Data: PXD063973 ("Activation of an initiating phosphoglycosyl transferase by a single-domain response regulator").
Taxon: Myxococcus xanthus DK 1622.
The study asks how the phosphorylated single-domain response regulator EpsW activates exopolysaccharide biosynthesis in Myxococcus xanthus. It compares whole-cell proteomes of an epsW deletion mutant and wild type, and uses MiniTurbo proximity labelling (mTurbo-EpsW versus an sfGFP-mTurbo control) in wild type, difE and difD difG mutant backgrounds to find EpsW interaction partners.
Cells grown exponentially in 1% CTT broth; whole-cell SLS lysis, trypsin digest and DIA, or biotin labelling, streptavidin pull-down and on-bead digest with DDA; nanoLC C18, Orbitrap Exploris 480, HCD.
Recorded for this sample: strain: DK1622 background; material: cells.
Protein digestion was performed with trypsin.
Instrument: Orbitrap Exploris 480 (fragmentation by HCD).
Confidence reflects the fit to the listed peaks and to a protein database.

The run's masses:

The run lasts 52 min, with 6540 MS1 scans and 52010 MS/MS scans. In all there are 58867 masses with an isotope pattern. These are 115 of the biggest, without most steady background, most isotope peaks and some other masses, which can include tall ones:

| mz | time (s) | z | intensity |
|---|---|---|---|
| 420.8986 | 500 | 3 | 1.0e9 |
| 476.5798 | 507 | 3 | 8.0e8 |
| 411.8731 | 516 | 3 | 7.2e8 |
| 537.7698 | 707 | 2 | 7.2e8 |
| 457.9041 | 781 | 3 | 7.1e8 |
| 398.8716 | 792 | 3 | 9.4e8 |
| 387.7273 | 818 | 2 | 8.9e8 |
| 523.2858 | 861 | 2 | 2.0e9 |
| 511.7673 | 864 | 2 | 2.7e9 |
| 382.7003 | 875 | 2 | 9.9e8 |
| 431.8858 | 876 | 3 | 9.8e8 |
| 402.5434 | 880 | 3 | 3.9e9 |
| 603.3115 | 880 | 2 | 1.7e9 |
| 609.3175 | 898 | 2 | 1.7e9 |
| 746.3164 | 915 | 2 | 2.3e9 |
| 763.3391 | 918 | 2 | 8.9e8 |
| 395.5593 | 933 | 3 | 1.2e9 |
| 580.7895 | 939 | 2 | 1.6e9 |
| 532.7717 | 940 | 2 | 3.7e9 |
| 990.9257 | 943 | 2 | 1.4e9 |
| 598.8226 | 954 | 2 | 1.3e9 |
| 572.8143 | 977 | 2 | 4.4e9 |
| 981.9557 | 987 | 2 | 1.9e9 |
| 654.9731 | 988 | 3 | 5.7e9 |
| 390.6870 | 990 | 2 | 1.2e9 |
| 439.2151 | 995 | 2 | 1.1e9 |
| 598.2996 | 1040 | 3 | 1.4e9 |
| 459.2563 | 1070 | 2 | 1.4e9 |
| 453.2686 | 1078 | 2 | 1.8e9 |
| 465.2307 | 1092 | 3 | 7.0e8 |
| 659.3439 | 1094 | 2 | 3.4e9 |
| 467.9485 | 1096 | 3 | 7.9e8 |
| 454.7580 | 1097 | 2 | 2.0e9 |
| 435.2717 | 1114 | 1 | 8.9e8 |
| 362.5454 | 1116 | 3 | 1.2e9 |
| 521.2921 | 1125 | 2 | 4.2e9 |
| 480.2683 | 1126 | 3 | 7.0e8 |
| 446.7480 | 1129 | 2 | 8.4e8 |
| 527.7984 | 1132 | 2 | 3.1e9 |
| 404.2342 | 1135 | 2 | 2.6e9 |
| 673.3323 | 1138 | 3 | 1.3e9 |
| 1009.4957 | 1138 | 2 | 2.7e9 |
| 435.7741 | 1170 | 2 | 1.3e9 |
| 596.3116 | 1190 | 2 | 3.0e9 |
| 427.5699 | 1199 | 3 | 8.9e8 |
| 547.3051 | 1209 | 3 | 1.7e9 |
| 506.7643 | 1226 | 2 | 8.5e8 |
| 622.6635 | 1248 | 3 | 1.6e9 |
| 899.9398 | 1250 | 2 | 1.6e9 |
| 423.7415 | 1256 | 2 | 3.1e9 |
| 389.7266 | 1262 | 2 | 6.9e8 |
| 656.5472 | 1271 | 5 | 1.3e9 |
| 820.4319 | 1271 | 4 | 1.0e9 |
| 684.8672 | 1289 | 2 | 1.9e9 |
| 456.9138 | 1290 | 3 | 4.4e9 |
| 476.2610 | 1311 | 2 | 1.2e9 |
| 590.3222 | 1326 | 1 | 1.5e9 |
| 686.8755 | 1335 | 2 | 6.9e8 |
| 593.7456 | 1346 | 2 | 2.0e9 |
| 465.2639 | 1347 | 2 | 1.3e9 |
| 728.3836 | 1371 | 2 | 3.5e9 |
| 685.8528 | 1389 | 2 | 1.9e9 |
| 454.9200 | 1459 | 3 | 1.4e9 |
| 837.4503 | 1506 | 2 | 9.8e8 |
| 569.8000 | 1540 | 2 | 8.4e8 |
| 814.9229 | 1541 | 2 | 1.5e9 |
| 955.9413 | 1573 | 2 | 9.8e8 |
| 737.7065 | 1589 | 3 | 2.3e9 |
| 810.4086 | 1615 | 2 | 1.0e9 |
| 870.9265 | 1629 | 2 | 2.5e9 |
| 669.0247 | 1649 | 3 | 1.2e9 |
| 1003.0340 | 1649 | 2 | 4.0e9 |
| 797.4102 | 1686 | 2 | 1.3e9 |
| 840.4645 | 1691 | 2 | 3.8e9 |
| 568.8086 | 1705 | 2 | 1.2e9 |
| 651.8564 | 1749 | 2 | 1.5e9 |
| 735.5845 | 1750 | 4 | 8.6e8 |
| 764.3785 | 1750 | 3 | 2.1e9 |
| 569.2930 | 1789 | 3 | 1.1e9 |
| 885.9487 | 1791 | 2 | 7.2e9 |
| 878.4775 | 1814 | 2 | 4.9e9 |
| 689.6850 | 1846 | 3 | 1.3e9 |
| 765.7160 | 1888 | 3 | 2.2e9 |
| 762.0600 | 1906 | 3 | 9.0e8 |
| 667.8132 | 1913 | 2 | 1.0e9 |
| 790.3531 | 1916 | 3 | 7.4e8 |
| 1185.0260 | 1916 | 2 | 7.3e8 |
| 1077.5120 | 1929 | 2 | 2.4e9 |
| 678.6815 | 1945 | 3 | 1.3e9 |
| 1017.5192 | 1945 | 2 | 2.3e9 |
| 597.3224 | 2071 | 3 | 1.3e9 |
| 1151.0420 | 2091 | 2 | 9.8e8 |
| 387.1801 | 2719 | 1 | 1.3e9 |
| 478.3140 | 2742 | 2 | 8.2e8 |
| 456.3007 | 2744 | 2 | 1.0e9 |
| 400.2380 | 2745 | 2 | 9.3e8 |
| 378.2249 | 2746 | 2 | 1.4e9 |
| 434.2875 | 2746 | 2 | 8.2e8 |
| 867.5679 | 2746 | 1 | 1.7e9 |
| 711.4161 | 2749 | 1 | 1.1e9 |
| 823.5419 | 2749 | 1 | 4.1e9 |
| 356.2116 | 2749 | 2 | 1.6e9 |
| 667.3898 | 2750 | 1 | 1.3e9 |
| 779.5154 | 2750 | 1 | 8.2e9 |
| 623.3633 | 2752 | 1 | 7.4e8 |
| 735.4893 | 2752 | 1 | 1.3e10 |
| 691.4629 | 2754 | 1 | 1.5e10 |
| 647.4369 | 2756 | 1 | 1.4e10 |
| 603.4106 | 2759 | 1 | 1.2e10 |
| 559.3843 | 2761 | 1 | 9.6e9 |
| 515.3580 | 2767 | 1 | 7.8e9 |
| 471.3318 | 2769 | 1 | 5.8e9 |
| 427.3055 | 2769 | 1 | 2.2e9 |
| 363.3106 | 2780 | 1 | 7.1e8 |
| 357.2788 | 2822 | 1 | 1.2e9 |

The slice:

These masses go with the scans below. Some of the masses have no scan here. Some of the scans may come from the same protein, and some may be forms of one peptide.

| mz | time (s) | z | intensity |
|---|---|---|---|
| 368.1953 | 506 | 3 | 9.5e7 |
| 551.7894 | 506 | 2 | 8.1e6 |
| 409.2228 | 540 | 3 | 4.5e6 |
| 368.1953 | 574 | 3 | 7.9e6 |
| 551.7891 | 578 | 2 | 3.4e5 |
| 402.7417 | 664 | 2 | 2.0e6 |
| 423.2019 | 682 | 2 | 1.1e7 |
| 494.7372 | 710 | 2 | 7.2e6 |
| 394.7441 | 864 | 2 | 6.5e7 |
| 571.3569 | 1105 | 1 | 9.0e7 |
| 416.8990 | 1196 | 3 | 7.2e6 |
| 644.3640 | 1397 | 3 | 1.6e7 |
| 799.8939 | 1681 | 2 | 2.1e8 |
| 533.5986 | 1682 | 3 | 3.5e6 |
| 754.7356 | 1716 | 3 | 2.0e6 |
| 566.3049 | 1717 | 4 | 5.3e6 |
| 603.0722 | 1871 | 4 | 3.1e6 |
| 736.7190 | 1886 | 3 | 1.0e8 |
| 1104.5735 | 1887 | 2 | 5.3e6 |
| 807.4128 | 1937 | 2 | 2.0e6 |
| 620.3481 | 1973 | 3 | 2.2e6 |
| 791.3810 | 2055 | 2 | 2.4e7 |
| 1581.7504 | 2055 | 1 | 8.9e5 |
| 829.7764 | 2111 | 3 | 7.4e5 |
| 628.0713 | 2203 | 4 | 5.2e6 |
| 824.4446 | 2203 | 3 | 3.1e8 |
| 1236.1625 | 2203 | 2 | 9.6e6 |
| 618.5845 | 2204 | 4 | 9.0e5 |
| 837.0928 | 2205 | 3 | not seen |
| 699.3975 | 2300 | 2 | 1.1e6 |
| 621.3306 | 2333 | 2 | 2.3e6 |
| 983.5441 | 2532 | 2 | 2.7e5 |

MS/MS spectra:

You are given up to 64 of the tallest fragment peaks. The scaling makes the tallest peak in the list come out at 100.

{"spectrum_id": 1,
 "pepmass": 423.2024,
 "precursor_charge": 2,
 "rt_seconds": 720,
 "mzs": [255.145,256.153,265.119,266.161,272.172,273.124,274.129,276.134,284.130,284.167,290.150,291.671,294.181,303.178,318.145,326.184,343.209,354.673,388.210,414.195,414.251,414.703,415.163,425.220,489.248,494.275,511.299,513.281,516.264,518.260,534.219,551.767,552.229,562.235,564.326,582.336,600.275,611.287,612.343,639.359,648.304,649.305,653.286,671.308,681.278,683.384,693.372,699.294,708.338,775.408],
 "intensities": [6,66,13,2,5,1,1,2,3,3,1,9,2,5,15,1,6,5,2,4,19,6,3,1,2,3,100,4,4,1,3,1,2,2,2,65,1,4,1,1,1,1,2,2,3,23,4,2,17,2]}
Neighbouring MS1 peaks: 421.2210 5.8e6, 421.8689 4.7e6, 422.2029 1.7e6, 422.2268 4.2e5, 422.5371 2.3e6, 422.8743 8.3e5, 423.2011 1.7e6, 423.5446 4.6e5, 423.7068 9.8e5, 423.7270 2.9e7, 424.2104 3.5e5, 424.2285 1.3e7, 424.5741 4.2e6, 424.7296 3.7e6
Possible peptides:
1. HPGEMFK | 90%
Peak identities: {"274.129": "b3-H2O", "294.181": "y2", "354.673": "y6^2", "414.195": "parent-H2O^2", "425.220": "y3", "534.219": "b5-H2O", "552.229": "b5", "611.287": "y5", "681.278": "b6-H2O", "699.294": "b6", "708.338": "y6"}

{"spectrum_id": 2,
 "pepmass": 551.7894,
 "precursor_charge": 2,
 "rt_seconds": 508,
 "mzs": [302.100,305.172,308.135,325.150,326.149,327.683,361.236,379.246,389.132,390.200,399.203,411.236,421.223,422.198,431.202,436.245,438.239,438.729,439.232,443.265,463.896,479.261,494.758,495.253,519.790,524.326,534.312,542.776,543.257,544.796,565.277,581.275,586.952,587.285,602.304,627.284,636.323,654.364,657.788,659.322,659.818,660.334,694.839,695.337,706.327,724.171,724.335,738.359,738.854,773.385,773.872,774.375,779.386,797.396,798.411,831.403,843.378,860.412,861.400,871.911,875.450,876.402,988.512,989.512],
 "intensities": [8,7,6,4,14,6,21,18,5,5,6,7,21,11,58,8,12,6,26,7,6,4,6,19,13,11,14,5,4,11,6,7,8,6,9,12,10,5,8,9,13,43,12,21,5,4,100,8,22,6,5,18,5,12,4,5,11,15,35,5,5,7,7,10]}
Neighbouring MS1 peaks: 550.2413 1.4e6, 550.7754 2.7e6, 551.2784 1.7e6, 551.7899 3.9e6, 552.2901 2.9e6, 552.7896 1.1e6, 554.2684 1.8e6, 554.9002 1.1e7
Possible peptides:
1. IKHPGEM(ox)FK | 99%
Peak identities: {"361.236": "b3-H2O", "379.246": "b3", "399.203": "y7-CH4SO^2", "422.198": "y7-H2O^2", "431.202": "y7^2", "495.253": "y8^2", "519.790": "parent-CH4SO^2", "542.776": "parent-H2O^2", "627.284": "y5", "660.334": "y6-CH4SO", "706.327": "y6-H2O", "724.335": "y6", "797.396": "y7-CH4SO", "843.378": "y7-H2O", "861.400": "y7"}

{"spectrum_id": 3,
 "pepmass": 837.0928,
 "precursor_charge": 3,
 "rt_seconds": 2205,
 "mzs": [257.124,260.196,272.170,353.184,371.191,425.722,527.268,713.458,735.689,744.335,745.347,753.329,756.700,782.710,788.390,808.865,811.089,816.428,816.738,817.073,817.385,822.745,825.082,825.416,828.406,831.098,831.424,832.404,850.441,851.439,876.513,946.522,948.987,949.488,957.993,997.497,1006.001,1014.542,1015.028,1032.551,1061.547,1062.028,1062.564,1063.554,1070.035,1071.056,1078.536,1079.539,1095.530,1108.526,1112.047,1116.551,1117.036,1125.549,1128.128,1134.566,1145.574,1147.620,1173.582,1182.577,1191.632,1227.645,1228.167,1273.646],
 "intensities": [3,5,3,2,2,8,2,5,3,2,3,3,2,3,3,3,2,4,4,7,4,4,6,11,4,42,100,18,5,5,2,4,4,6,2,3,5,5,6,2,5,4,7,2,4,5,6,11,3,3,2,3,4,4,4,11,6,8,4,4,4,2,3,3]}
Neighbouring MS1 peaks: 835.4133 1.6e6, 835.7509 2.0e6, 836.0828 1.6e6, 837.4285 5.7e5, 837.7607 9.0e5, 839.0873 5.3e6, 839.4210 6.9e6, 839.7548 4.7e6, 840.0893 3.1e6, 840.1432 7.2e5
Possible peptides:
1. QIEQNPWTLLEDKYPIGSVIK + a calcium ion in place of two protons (+37.947 Da) (site open) | 40%
Peak identities: {"260.196": "y2", "353.184": "b3-H2O", "371.191": "b3", "713.458": "y7", "808.865": "b13-NH3^2", "817.385": "b13^2", "831.098": "parent-H2O^3", "831.424": "parent-NH3^3", "876.513": "y8", "948.987": "y16^2", "949.488": "y16^2 M+1", "997.497": "y17-NH3^2", "1006.001": "y17^2", "1061.547": "y18-NH3^2", "1070.035": "y18^2", "1116.551": "b19-H2O^2", "1117.036": "b19-NH3^2", "1125.549": "b19^2", "1134.566": "y19^2", "1173.582": "b20-NH3^2", "1182.577": "y20-NH3^2"}

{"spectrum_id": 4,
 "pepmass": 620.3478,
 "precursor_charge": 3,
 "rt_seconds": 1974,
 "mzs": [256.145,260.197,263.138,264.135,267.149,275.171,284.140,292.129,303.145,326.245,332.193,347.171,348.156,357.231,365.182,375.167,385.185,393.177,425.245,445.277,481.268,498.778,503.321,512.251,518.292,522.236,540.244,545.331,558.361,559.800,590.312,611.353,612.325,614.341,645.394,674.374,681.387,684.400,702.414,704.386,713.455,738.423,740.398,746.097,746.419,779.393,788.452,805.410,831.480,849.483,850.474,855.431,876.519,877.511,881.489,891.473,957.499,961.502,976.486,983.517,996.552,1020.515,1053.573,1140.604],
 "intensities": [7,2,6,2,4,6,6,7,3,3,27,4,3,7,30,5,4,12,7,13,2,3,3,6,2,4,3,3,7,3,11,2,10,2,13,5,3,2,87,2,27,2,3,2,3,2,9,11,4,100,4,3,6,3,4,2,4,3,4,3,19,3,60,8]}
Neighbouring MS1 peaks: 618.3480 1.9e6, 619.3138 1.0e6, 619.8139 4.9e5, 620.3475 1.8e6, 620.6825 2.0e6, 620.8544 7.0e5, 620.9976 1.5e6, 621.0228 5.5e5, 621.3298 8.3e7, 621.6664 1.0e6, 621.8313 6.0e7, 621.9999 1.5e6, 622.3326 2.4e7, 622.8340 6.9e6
Possible peptides:
1. PWTLLEDKYPIGSVIK | 90%
Peak identities: {"256.145": "a2", "260.197": "y2", "284.140": "b2", "357.231": "y7^2", "385.185": "b3", "503.321": "y5", "611.353": "b5", "614.341": "parent-H2O^3", "681.387": "y12^2", "713.455": "y7", "740.398": "b6", "788.452": "y14^2", "855.431": "b7", "876.519": "y8", "881.489": "y15^2", "983.517": "b8"}

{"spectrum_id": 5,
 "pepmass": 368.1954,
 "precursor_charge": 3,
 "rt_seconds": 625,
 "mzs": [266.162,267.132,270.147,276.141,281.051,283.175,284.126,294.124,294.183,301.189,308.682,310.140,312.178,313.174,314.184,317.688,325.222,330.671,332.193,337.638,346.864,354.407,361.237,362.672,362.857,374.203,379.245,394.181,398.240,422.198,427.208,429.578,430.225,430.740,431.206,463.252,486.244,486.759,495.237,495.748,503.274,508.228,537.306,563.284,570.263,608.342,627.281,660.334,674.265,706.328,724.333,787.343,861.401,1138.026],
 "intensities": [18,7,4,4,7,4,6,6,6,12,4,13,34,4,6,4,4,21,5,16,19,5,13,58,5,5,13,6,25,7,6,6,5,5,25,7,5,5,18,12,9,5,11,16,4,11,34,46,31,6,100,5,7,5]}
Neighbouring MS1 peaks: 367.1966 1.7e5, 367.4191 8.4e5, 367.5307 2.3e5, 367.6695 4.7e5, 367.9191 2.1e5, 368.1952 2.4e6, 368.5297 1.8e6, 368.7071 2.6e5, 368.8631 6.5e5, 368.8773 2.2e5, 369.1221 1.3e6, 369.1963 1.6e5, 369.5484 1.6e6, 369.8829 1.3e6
The same neutral mass as scan 2, in a different charge state, but 2 min later. The peaks in common include scan 2's b3, y5, y6, y7 and y7^2.
Possible peptides:
1. IKHPGEM(ox)FK | 99%
Peak identities: {"284.126": "int(PGE)", "294.183": "y2", "330.671": "y6-CH4SO^2", "346.864": "parent-CH4SO^3", "361.237": "b3-H2O", "362.672": "y6^2", "379.245": "b3", "422.198": "y7-H2O^2", "431.206": "y7^2", "486.244": "y8-H2O^2", "563.284": "y5-CH4SO", "570.263": "y4", "627.281": "y5", "660.334": "y6-CH4SO", "706.328": "y6-H2O", "724.333": "y6", "861.401": "y7"}

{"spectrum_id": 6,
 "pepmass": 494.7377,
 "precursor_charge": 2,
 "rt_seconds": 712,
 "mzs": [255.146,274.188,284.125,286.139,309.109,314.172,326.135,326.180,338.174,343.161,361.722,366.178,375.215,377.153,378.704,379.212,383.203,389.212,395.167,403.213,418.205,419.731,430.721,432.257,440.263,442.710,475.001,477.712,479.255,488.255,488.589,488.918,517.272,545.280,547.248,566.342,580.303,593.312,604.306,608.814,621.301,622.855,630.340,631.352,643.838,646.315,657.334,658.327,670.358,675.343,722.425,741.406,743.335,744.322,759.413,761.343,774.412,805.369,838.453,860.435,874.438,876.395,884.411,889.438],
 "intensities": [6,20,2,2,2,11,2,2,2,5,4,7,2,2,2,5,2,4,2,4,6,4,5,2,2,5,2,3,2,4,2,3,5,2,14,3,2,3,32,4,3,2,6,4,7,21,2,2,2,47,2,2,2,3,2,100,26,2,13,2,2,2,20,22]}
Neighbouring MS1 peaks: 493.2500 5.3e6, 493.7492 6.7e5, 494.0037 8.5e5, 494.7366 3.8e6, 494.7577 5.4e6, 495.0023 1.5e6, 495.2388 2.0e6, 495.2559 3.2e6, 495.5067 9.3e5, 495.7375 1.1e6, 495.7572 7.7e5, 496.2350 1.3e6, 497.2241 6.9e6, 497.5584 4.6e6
Possible peptides:
1. NIDVENER | 99%
Peak identities: {"326.135": "b3-NH3", "343.161": "b3", "418.205": "y3", "547.248": "y4", "646.315": "y5", "743.335": "y6-H2O", "744.322": "y6-NH3", "761.343": "y6"}

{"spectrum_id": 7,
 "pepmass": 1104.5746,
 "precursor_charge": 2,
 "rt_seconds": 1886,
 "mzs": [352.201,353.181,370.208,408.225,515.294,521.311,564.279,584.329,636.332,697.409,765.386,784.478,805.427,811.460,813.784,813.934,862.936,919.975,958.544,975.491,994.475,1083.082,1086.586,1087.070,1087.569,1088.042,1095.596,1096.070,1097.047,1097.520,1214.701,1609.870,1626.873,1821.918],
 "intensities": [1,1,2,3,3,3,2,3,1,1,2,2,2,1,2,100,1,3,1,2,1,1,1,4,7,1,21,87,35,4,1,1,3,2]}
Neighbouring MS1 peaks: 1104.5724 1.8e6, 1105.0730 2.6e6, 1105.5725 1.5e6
Possible peptides:
1. QLQPDPWETLSERLPVGSR | 90%
Peak identities: {"352.201": "b3-H2O", "353.181": "b3-NH3", "370.208": "b3", "515.294": "y5", "564.279": "b5-H2O", "784.478": "y7", "805.427": "y14-NH3^2", "813.934": "y14^2", "862.936": "y15-NH3^2", "919.975": "y16^2", "975.491": "y17-NH3^2", "994.475": "b8", "1096.070": "parent-NH3^2", "1214.701": "y11", "1626.873": "y14", "1821.918": "y16-NH3"}

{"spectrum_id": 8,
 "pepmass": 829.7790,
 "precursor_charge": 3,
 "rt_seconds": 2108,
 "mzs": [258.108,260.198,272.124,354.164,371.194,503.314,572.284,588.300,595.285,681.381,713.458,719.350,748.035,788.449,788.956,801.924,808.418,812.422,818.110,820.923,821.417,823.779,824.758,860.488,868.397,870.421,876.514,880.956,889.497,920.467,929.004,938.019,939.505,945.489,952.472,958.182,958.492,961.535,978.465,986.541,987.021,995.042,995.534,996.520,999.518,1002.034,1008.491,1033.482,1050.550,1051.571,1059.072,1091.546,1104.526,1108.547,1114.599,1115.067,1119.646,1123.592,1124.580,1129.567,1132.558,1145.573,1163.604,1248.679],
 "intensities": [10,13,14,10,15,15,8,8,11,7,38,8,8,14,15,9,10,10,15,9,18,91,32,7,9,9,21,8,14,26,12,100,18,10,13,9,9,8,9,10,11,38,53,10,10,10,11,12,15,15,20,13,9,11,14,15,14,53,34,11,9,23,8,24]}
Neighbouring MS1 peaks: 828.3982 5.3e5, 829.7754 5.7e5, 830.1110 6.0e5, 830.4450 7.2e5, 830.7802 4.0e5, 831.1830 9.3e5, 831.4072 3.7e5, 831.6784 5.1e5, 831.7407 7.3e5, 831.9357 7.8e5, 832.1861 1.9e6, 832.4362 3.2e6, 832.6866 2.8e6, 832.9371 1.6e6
Compared with scan 4, this peptide measures about 628.29 Da heavier. Shared peaks include that scan's y2, y7, y8 and y14^2.
Possible peptides:
1. QIEQNPW(ox)TLLEDKYPIGSVIK | 75%
Peak identities: {"258.108": "int(EQ)", "260.198": "y2", "354.164": "b3-NH3", "371.194": "b3", "595.285": "b5-H2O", "713.458": "y7", "788.449": "y14^2", "788.956": "y14^2 M+1", "823.779": "parent-H2O^3", "876.514": "y8", "889.497": "y15^2", "938.019": "y16^2", "995.042": "y17^2", "1050.550": "y18-NH3^2", "1059.072": "y18^2", "1108.547": "b9-H2O", "1119.646": "y10", "1123.592": "y19^2", "1248.679": "y11"}

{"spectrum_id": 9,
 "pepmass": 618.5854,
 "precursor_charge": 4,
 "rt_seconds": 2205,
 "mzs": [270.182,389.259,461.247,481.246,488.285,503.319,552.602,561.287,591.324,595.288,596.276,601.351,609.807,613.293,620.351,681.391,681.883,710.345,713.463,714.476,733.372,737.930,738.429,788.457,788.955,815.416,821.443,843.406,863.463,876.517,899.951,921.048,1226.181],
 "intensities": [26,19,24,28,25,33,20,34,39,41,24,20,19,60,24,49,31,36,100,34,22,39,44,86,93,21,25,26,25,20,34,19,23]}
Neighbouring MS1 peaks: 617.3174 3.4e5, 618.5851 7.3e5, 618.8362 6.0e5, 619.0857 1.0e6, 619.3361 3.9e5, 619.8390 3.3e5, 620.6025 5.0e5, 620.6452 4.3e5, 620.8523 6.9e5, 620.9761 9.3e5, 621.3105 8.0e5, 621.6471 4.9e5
Relative to scan 4, this peptide measures about 612.29 Da heavier. The peaks in common include scan 4's y5, y7, y8, y12^2 and y14^2.
Possible peptides:
1. QIEQNPWTLLEDKYPIGSVIK | 90%
Peak identities: {"481.246": "b4-H2O", "503.319": "y5", "595.288": "b5-H2O", "596.276": "b5-NH3", "613.293": "b5", "620.351": "y16^3", "681.391": "y12^2", "710.345": "b6", "713.463": "y7", "737.930": "y13^2", "738.429": "y13^2 M+1", "788.457": "y14^2", "788.955": "y14^2 M+1", "876.517": "y8"}

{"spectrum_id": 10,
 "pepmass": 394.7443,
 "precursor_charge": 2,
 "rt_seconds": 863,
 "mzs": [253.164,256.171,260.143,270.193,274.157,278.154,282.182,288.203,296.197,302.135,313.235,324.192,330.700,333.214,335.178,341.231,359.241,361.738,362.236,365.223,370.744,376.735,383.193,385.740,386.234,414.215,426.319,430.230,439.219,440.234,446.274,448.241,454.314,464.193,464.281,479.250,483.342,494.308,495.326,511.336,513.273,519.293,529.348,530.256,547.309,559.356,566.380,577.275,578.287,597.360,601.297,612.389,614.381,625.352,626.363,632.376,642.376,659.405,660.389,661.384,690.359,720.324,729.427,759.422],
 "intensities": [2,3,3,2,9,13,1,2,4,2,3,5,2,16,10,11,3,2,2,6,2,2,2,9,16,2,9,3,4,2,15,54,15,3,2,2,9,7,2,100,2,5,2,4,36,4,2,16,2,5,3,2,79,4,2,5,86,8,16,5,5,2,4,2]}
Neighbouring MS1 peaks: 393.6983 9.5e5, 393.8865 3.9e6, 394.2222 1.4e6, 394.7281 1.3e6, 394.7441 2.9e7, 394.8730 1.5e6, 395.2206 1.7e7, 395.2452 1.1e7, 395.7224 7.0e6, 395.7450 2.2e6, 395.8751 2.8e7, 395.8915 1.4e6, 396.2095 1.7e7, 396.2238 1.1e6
Possible peptides:
1. RIALGMK | 99%
Peak identities: {"253.164": "b2-NH3", "256.171": "b5^2", "260.143": "y2-H2O", "270.193": "b2", "278.154": "y2", "313.235": "a3", "335.178": "y3", "341.231": "b3", "385.740": "parent-H2O^2", "386.234": "parent-NH3^2", "426.319": "a4", "454.314": "b4", "483.342": "a5", "494.308": "b5-NH3", "511.336": "b5", "519.293": "y5", "614.381": "a6", "625.352": "b6-NH3", "632.376": "y6", "642.376": "b6"}

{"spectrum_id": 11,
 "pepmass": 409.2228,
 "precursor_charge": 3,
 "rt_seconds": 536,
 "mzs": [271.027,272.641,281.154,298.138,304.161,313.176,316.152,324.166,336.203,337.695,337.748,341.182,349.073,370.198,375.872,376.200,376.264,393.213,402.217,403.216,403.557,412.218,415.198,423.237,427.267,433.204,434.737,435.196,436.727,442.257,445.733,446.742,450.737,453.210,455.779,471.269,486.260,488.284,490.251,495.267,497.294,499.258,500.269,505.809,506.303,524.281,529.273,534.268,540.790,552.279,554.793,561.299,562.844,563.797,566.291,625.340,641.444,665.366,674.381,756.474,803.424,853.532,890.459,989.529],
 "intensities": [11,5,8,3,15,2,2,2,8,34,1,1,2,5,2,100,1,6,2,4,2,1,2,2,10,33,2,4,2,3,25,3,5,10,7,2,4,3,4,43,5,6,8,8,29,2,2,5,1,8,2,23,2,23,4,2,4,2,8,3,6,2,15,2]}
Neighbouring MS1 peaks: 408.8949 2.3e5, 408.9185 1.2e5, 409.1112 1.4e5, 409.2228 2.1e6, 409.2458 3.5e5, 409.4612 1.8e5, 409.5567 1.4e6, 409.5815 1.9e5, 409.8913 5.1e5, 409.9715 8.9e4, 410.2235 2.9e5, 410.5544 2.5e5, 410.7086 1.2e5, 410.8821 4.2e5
Possible peptides:
1. VHVSELKEER | 99%
Peak identities: {"272.641": "y4-NH3^2", "281.154": "y4^2", "298.138": "int(VSE-H2O)", "304.161": "y2", "316.152": "int(VSE)", "324.166": "int(HVS)", "336.203": "b3", "337.695": "y5^2", "376.200": "y9^3", "393.213": "y6-H2O^2", "402.217": "y6^2", "403.216": "parent-H2O^3", "415.198": "y3-H2O", "423.237": "b4", "433.204": "y3", "436.727": "y7-H2O^2", "445.733": "y7^2", "453.210": "int(HVSE)", "486.260": "y8-H2O^2", "495.267": "y8^2", "500.269": "int(ELKE)", "524.281": "a5", "534.268": "b5-H2O", "552.279": "b5", "554.793": "y9-H2O^2", "561.299": "y4", "563.797": "y9^2", "665.366": "b6", "674.381": "y5", "803.424": "y6", "890.459": "y7", "989.529": "y8"}

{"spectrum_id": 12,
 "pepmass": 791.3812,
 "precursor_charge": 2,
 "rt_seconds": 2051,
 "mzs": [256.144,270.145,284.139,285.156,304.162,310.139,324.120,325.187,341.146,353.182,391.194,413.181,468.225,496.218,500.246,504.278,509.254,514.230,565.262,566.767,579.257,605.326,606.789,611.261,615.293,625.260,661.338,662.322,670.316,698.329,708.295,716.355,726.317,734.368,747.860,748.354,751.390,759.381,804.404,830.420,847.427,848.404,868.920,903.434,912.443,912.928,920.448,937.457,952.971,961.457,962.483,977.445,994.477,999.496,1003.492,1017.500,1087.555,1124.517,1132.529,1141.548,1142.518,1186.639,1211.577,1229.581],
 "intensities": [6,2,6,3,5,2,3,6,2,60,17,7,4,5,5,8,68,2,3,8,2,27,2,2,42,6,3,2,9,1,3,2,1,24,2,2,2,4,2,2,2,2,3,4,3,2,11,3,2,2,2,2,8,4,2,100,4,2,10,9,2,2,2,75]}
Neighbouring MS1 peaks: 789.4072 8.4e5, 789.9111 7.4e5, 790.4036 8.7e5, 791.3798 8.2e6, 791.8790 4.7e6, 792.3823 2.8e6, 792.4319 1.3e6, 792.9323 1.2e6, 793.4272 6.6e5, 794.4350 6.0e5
Possible peptides:
1. (pyro)-QLQPDPWETLSER | 99%
Peak identities: {"256.144": "int(PW-CO)", "284.139": "int(PW)", "304.162": "y2", "310.139": "int(PDP)", "325.187": "a3", "341.146": "int(QPD)", "353.182": "b3", "391.194": "y3", "413.181": "int(PWE)", "496.218": "int(PDPW)", "500.246": "y8-H2O^2", "504.278": "y4", "509.254": "y8^2", "514.230": "int(PWET)", "565.262": "b5", "566.767": "y9^2", "605.326": "y5", "615.293": "y10^2", "625.260": "int(PDPWE)", "670.316": "y11-H2O^2", "716.355": "y6-H2O", "734.368": "y6", "920.448": "y7", "977.445": "b8", "999.496": "y8-H2O", "1017.500": "y8", "1132.529": "y9", "1211.577": "y10-H2O", "1229.581": "y10"}
Further peaks fit a co-eluting peptide: LGTGLFGGEGFIMQR (2+), giving y6 751.390, y8 937.457, y9 994.477, y10 1141.548

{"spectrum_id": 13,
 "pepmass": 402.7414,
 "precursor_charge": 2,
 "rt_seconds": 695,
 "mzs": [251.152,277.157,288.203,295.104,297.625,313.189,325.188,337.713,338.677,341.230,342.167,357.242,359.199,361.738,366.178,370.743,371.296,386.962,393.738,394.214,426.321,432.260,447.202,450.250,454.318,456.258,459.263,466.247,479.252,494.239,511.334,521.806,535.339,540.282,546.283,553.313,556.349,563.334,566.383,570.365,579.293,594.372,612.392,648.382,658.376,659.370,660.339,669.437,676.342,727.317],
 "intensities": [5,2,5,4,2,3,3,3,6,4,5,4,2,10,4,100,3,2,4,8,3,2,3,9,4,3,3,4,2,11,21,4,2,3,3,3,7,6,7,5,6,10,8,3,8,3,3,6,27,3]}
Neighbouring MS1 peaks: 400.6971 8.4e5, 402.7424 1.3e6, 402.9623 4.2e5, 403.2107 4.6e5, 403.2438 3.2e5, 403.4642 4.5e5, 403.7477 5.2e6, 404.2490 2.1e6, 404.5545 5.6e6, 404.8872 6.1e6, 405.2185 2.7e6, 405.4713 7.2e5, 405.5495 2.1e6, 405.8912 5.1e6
Against scan 10, this peptide measures about 15.99 Da heavier. Recurring here: scan 10's b3, b4 and b5. Moved by the same mass: that scan's b6 to 658.376, y6 to 648.382.
Possible peptides:
1. RIALGM(ox)K | 90%
Peak identities: {"341.230": "b3", "370.743": "parent-CH4SO^2", "393.738": "parent-H2O^2", "426.321": "a4", "454.318": "b4", "511.334": "b5", "648.382": "y6", "658.376": "b6"}

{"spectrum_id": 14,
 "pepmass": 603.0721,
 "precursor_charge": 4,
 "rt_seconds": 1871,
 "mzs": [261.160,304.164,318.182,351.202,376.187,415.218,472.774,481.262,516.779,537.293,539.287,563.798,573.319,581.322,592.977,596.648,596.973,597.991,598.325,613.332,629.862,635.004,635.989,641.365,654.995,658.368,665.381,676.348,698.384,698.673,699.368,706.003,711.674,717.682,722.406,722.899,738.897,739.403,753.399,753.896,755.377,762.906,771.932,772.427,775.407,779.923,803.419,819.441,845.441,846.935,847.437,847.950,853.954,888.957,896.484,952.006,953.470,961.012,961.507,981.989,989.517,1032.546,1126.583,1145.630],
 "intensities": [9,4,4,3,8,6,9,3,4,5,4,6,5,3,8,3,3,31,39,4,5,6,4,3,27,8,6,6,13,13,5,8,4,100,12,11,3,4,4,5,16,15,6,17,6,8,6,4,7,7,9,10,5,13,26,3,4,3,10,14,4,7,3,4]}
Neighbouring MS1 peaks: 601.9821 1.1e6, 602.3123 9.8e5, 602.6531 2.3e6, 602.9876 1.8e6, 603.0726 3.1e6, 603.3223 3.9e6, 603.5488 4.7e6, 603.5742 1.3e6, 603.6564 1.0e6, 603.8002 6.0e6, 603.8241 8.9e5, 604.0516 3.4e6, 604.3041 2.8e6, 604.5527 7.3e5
Relative to scan 11, the neutral mass is about 1183.61 Da heavier. The peaks in common include that scan's y2, y6, y8 and y9^2.
Possible peptides:
1. FVEIEPGIEGLVHVSELKEER | 99%
Peak identities: {"304.164": "y2", "376.187": "b3", "563.798": "y9^2", "597.991": "y16^3", "598.325": "y16^3 M+1", "613.332": "y10^2", "698.384": "y12^2", "753.896": "y13-H2O^2", "762.906": "y13^2", "803.419": "y6", "819.441": "y14^2", "847.950": "y15^2", "896.484": "y16^2", "952.006": "y17-H2O^2", "961.012": "y17^2", "989.517": "y8", "1126.583": "y9"}

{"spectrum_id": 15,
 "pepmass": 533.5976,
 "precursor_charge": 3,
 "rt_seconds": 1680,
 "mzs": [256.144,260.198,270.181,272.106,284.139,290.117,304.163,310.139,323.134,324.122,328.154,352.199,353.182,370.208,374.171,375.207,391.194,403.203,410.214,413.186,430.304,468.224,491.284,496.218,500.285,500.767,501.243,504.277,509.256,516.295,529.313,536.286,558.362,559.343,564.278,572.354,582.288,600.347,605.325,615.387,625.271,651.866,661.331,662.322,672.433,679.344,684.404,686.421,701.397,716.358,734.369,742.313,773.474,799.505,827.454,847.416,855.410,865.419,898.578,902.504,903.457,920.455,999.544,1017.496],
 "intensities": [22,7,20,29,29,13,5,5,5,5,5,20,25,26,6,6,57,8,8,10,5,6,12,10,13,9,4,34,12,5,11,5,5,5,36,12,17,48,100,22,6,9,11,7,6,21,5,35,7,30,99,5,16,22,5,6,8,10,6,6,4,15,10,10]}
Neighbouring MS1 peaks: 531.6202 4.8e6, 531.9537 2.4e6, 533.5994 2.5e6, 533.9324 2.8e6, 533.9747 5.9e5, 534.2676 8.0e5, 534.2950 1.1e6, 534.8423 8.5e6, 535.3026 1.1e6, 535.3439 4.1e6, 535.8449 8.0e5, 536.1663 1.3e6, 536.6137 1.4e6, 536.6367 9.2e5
Relative to scan 12, this peptide measures about 17.02 Da heavier. Recurring here: that scan's y2, y3, y4, y5, y6, y7, y8 and y8^2. Shifted by that mass: scan 12's b3 to 370.208, b5 to 582.288.
Possible peptides:
1. QLQPDPWETLSER | 99%
Peak identities: {"256.144": "int(PW-CO)", "284.139": "int(PW)", "304.163": "y2", "310.139": "int(PDP)", "352.199": "b3-H2O", "353.182": "b3-NH3", "370.208": "b3", "374.171": "y3-NH3", "391.194": "y3", "496.218": "int(PDPW)", "504.277": "y4", "509.256": "y8^2", "564.278": "b5-H2O", "582.288": "b5", "605.325": "y5", "661.331": "b6-H2O", "662.322": "b6-NH3", "679.344": "b6", "716.358": "y6-H2O", "734.369": "y6", "847.416": "b7-H2O", "865.419": "b7", "920.455": "y7", "1017.496": "y8"}
Further peaks fit a co-eluting peptide: TRGTLAPETLEAVLK (3+), giving y2 260.198, y4 430.304, b5 529.313, y5 559.343, b6 600.347, y6 672.433, y7 773.474

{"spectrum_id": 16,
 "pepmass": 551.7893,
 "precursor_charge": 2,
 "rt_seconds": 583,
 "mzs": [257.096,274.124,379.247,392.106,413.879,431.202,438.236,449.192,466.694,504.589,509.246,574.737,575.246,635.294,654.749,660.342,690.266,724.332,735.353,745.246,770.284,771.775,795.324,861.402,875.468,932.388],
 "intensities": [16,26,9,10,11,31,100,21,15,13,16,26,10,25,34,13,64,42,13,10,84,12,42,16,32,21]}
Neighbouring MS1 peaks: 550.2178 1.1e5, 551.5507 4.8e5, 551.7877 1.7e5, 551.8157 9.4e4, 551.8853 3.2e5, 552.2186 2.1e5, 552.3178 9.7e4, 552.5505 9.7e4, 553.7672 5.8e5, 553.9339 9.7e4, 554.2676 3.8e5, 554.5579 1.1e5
The same precursor as scan 2. Recurring here: that scan's b3, y6, y7 and y7^2.
Possible peptides:
1. IKHPGEM(ox)FK | 90%
Peak identities: {"379.247": "b3", "431.202": "y7^2", "724.332": "y6", "861.402": "y7"}

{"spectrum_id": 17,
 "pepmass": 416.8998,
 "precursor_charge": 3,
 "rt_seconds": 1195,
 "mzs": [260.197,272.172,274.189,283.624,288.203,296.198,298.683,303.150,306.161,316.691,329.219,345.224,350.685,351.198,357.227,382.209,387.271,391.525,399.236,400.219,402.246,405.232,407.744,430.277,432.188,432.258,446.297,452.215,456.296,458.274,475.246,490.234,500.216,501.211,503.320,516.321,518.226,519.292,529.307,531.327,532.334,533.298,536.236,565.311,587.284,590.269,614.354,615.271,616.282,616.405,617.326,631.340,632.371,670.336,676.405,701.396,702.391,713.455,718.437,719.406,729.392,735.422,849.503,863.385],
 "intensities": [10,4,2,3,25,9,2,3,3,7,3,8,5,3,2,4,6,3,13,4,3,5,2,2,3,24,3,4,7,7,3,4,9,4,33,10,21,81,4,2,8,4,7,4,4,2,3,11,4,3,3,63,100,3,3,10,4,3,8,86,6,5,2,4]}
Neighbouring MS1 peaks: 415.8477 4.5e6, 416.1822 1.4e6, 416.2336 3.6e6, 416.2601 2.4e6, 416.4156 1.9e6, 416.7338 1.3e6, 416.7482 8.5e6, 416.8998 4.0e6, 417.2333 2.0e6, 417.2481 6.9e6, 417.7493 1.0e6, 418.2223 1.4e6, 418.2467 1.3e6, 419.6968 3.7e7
Relative to scan 4, the neutral mass is about 610.34 Da lighter. Shared peaks include scan 4's y2, y5 and y7.
Possible peptides:
1. EDKYPIGSVIK | 85%
Peak identities: {"260.197": "y2", "446.297": "y4", "503.320": "y5", "518.226": "b4-H2O", "536.236": "b4", "616.405": "y6", "713.455": "y7"}

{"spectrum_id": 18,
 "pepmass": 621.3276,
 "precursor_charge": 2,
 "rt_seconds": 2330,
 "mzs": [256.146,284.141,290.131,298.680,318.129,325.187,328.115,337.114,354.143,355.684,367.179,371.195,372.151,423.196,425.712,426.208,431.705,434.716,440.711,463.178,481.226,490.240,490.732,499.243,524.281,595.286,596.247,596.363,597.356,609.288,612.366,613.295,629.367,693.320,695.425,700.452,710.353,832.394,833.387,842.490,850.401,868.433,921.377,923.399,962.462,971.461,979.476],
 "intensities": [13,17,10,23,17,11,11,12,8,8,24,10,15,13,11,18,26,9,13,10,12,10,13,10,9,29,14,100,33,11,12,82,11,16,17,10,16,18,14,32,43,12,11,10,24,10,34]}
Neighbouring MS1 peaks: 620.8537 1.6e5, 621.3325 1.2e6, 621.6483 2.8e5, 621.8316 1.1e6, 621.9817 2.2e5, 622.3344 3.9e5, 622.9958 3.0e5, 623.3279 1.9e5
Possible peptides:
1. QIEQNPWTLL | 65%
Peak identities: {"354.143": "int(EQN-H2O)", "371.195": "b3", "372.151": "int(EQN)", "499.243": "b4", "595.286": "b5-H2O", "613.295": "b5", "629.367": "y5", "693.320": "b6-NH3", "710.353": "b6", "979.476": "b8-H2O"}

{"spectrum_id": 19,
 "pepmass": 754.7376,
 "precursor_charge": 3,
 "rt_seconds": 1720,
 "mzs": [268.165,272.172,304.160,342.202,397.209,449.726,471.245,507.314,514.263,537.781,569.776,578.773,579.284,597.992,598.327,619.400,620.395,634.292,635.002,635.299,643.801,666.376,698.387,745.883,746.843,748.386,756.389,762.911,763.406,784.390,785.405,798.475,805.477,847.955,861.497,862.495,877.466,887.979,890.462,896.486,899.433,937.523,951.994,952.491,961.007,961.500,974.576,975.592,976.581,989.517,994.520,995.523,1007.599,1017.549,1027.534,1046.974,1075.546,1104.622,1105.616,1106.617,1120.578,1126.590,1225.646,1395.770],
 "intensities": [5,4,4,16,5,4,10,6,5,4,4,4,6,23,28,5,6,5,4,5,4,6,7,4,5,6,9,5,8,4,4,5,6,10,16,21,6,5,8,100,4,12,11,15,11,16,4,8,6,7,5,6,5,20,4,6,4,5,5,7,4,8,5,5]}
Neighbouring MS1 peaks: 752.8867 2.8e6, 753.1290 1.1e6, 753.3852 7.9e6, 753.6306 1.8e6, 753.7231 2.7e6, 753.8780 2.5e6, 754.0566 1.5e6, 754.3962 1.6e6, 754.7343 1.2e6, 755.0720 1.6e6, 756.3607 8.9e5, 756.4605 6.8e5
Against scan 14, the neutral mass is about 147.07 Da lighter. Shared peaks include scan 14's y2, y8, y9, y12^2, y13^2, y15^2, y16^2 and y17^2.
Possible peptides:
1. VEIEPGIEGLVHVSELKEER | 99%
Peak identities: {"268.165": "int(PGI)", "304.160": "y2", "342.202": "b3", "397.209": "int(IEPG)", "471.245": "b4", "698.387": "y12^2", "762.911": "y13^2", "763.406": "y13^2 M+1", "785.405": "y6-H2O", "847.955": "y15^2", "887.979": "y16-NH3^2", "890.462": "y7", "896.486": "y16^2", "951.994": "y17-H2O^2", "952.491": "y17-NH3^2", "961.007": "y17^2", "989.517": "y8", "1017.549": "y18^2", "1126.590": "y9", "1225.646": "y10", "1395.770": "y12"}

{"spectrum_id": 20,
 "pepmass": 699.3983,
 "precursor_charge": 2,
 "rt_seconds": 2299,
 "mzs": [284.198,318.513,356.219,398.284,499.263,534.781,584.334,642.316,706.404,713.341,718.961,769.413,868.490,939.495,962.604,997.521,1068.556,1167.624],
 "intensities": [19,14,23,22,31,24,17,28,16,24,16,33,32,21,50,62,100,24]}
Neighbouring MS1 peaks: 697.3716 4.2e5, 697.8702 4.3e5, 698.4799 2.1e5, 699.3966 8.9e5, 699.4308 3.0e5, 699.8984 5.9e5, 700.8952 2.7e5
Possible peptides:
1. ILEVGQEVEAVVL | 99%
Peak identities: {"356.219": "b3", "769.413": "b7", "868.490": "b8", "997.521": "b9", "1068.556": "b10", "1167.624": "b11"}

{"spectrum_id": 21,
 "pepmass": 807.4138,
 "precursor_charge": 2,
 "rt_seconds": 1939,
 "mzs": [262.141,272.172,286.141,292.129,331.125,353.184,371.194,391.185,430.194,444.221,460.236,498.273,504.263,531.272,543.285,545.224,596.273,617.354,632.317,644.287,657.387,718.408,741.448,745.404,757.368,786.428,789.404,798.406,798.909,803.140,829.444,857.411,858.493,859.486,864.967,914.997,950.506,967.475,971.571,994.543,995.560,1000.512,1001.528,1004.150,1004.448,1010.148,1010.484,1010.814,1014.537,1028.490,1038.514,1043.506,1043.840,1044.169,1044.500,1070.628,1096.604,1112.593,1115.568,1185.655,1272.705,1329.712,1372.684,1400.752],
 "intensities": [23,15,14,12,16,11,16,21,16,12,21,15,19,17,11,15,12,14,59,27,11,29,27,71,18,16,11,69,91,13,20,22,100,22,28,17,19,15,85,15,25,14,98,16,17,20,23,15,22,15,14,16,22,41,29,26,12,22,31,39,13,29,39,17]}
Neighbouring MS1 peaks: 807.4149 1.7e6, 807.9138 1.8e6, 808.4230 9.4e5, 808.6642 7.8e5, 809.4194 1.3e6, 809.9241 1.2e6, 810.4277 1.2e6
Possible peptides:
1. QIEQNPWTLLEDK | 99%
Peak identities: {"262.141": "y2", "353.184": "b3-H2O", "371.194": "b3", "391.185": "y3", "498.273": "int(PWTL)", "504.263": "y4", "596.273": "b5-NH3", "617.354": "y5", "718.408": "y6", "798.406": "parent-H2O^2", "798.909": "parent-NH3^2", "1001.528": "y8", "1115.568": "y9", "1372.684": "y11"}

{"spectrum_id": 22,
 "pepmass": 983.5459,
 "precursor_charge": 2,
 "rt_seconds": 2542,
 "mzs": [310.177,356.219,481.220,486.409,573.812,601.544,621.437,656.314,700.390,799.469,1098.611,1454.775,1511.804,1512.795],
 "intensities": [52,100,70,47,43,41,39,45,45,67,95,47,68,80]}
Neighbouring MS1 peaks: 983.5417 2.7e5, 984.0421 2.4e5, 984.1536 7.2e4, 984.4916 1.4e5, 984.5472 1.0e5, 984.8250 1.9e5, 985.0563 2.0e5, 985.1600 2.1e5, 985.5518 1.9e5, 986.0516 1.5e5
Possible peptides:
1. ILEVGQEVEAVVLDIDPK | 90%
Peak identities: {"356.219": "b3", "700.390": "y6", "799.469": "y7", "1098.611": "y10", "1454.775": "y13", "1511.804": "y14", "1512.795": "y14 M+1"}

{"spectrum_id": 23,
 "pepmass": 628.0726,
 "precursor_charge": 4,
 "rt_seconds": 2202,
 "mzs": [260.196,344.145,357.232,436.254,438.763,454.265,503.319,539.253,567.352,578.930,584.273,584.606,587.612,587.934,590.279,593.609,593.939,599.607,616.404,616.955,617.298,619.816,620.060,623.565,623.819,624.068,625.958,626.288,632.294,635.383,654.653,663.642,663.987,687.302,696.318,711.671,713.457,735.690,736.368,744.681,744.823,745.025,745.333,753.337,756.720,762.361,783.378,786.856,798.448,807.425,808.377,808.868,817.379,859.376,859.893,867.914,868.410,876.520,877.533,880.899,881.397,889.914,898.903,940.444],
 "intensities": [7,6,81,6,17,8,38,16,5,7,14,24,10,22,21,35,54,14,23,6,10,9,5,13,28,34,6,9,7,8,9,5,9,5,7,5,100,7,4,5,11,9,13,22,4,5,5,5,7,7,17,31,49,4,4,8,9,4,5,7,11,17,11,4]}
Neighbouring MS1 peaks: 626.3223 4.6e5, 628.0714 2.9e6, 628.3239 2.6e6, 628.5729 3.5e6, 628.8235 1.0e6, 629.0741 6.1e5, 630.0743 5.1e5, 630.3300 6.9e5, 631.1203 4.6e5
Possible peptides:
1. QIEQNPWTLLEDKYPIGSVIK plus a calcium ion in place of two protons (+37.947 Da), site not determined | 40%
Peak identities: {"260.196": "y2", "357.232": "y7^2", "438.763": "y8^2", "454.265": "int(PIGSV)", "503.319": "y5", "567.352": "int(PIGSVI)", "616.404": "y6", "623.565": "parent-H2O^4", "623.819": "parent-NH3^4", "624.068": "parent-NH3^4 M+1", "713.457": "y7", "756.720": "y19^3", "807.425": "y14^2", "808.377": "b13-H2O^2", "808.868": "b13-NH3^2", "817.379": "b13^2", "876.520": "y8", "889.914": "b14-H2O^2", "898.903": "b14^2"}

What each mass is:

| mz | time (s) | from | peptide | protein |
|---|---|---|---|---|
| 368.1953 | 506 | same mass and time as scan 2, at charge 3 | IKHPGEM(ox)FK | rpsA |
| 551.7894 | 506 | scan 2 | IKHPGEM(ox)FK | rpsA |
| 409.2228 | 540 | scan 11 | VHVSELKEER | rpsA |
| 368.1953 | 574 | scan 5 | IKHPGEM(ox)FK | rpsA |
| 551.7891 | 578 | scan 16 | IKHPGEM(ox)FK | rpsA |
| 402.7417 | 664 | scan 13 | RIALGM(ox)K | rpsA |
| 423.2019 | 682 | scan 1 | HPGEMFK | rpsA |
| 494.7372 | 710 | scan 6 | NIDVENER | rpsA |
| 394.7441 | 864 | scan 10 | RIALGMK | rpsA |
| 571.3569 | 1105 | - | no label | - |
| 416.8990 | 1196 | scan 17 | EDKYPIGSVIK | rpsA |
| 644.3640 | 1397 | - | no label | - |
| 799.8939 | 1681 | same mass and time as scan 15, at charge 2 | QLQPDPWETLSER | rpsA |
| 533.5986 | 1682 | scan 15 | QLQPDPWETLSER | rpsA |
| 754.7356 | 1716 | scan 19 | VEIEPGIEGLVHVSELKEER | rpsA |
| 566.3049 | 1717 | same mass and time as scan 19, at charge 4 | VEIEPGIEGLVHVSELKEER | rpsA |
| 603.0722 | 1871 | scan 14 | FVEIEPGIEGLVHVSELKEER | rpsA |
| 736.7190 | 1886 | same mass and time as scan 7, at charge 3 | QLQPDPWETLSERLPVGSR | rpsA |
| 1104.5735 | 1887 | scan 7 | QLQPDPWETLSERLPVGSR | rpsA |
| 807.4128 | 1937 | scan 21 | QIEQNPWTLLEDK | rpsA |
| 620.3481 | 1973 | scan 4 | PWTLLEDKYPIGSVIK | rpsA |
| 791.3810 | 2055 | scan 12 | (pyro)-QLQPDPWETLSER | rpsA |
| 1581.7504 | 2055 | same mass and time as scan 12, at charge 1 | (pyro)-QLQPDPWETLSER | rpsA |
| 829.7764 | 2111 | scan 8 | QIEQNPW(ox)TLLEDKYPIGSVIK (uncertain) | rpsA, if the peptide is right |
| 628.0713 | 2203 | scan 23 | QIEQNPWTLLEDKYPIGSVIK and a calcium ion in place of two protons (+37.947 Da), position not fixed by the fragments (only a guess) | rpsA, if the peptide is right |
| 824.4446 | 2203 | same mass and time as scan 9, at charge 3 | QIEQNPWTLLEDKYPIGSVIK | rpsA |
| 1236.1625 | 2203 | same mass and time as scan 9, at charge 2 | QIEQNPWTLLEDKYPIGSVIK | rpsA |
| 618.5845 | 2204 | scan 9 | QIEQNPWTLLEDKYPIGSVIK | rpsA |
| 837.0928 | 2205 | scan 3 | QIEQNPWTLLEDKYPIGSVIK with a calcium ion in place of two protons (+37.947 Da); the site is not settled (only a guess) | rpsA, if the peptide is right |
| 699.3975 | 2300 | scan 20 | ILEVGQEVEAVVL | rpsA |
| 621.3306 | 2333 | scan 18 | QIEQNPWTLL (uncertain) | rpsA, if the peptide is right |
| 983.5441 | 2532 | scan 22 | ILEVGQEVEAVVLDIDPK | rpsA |

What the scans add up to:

- Scans 1, 2, 4, 5, 6, 7, 9, 10, 11, 12, 13, 14, 15, 16, 17, 19, 20, 21 and 22: 15 peptides of Small ribosomal subunit protein bS1 (rpsA, Q1D5U8). These scans cover residues 337-354, 357-384, 418-426, 437-444, 451-469 and 483-503 of its 570 residues. Scans 3, 8, 18 and 23 may belong here too.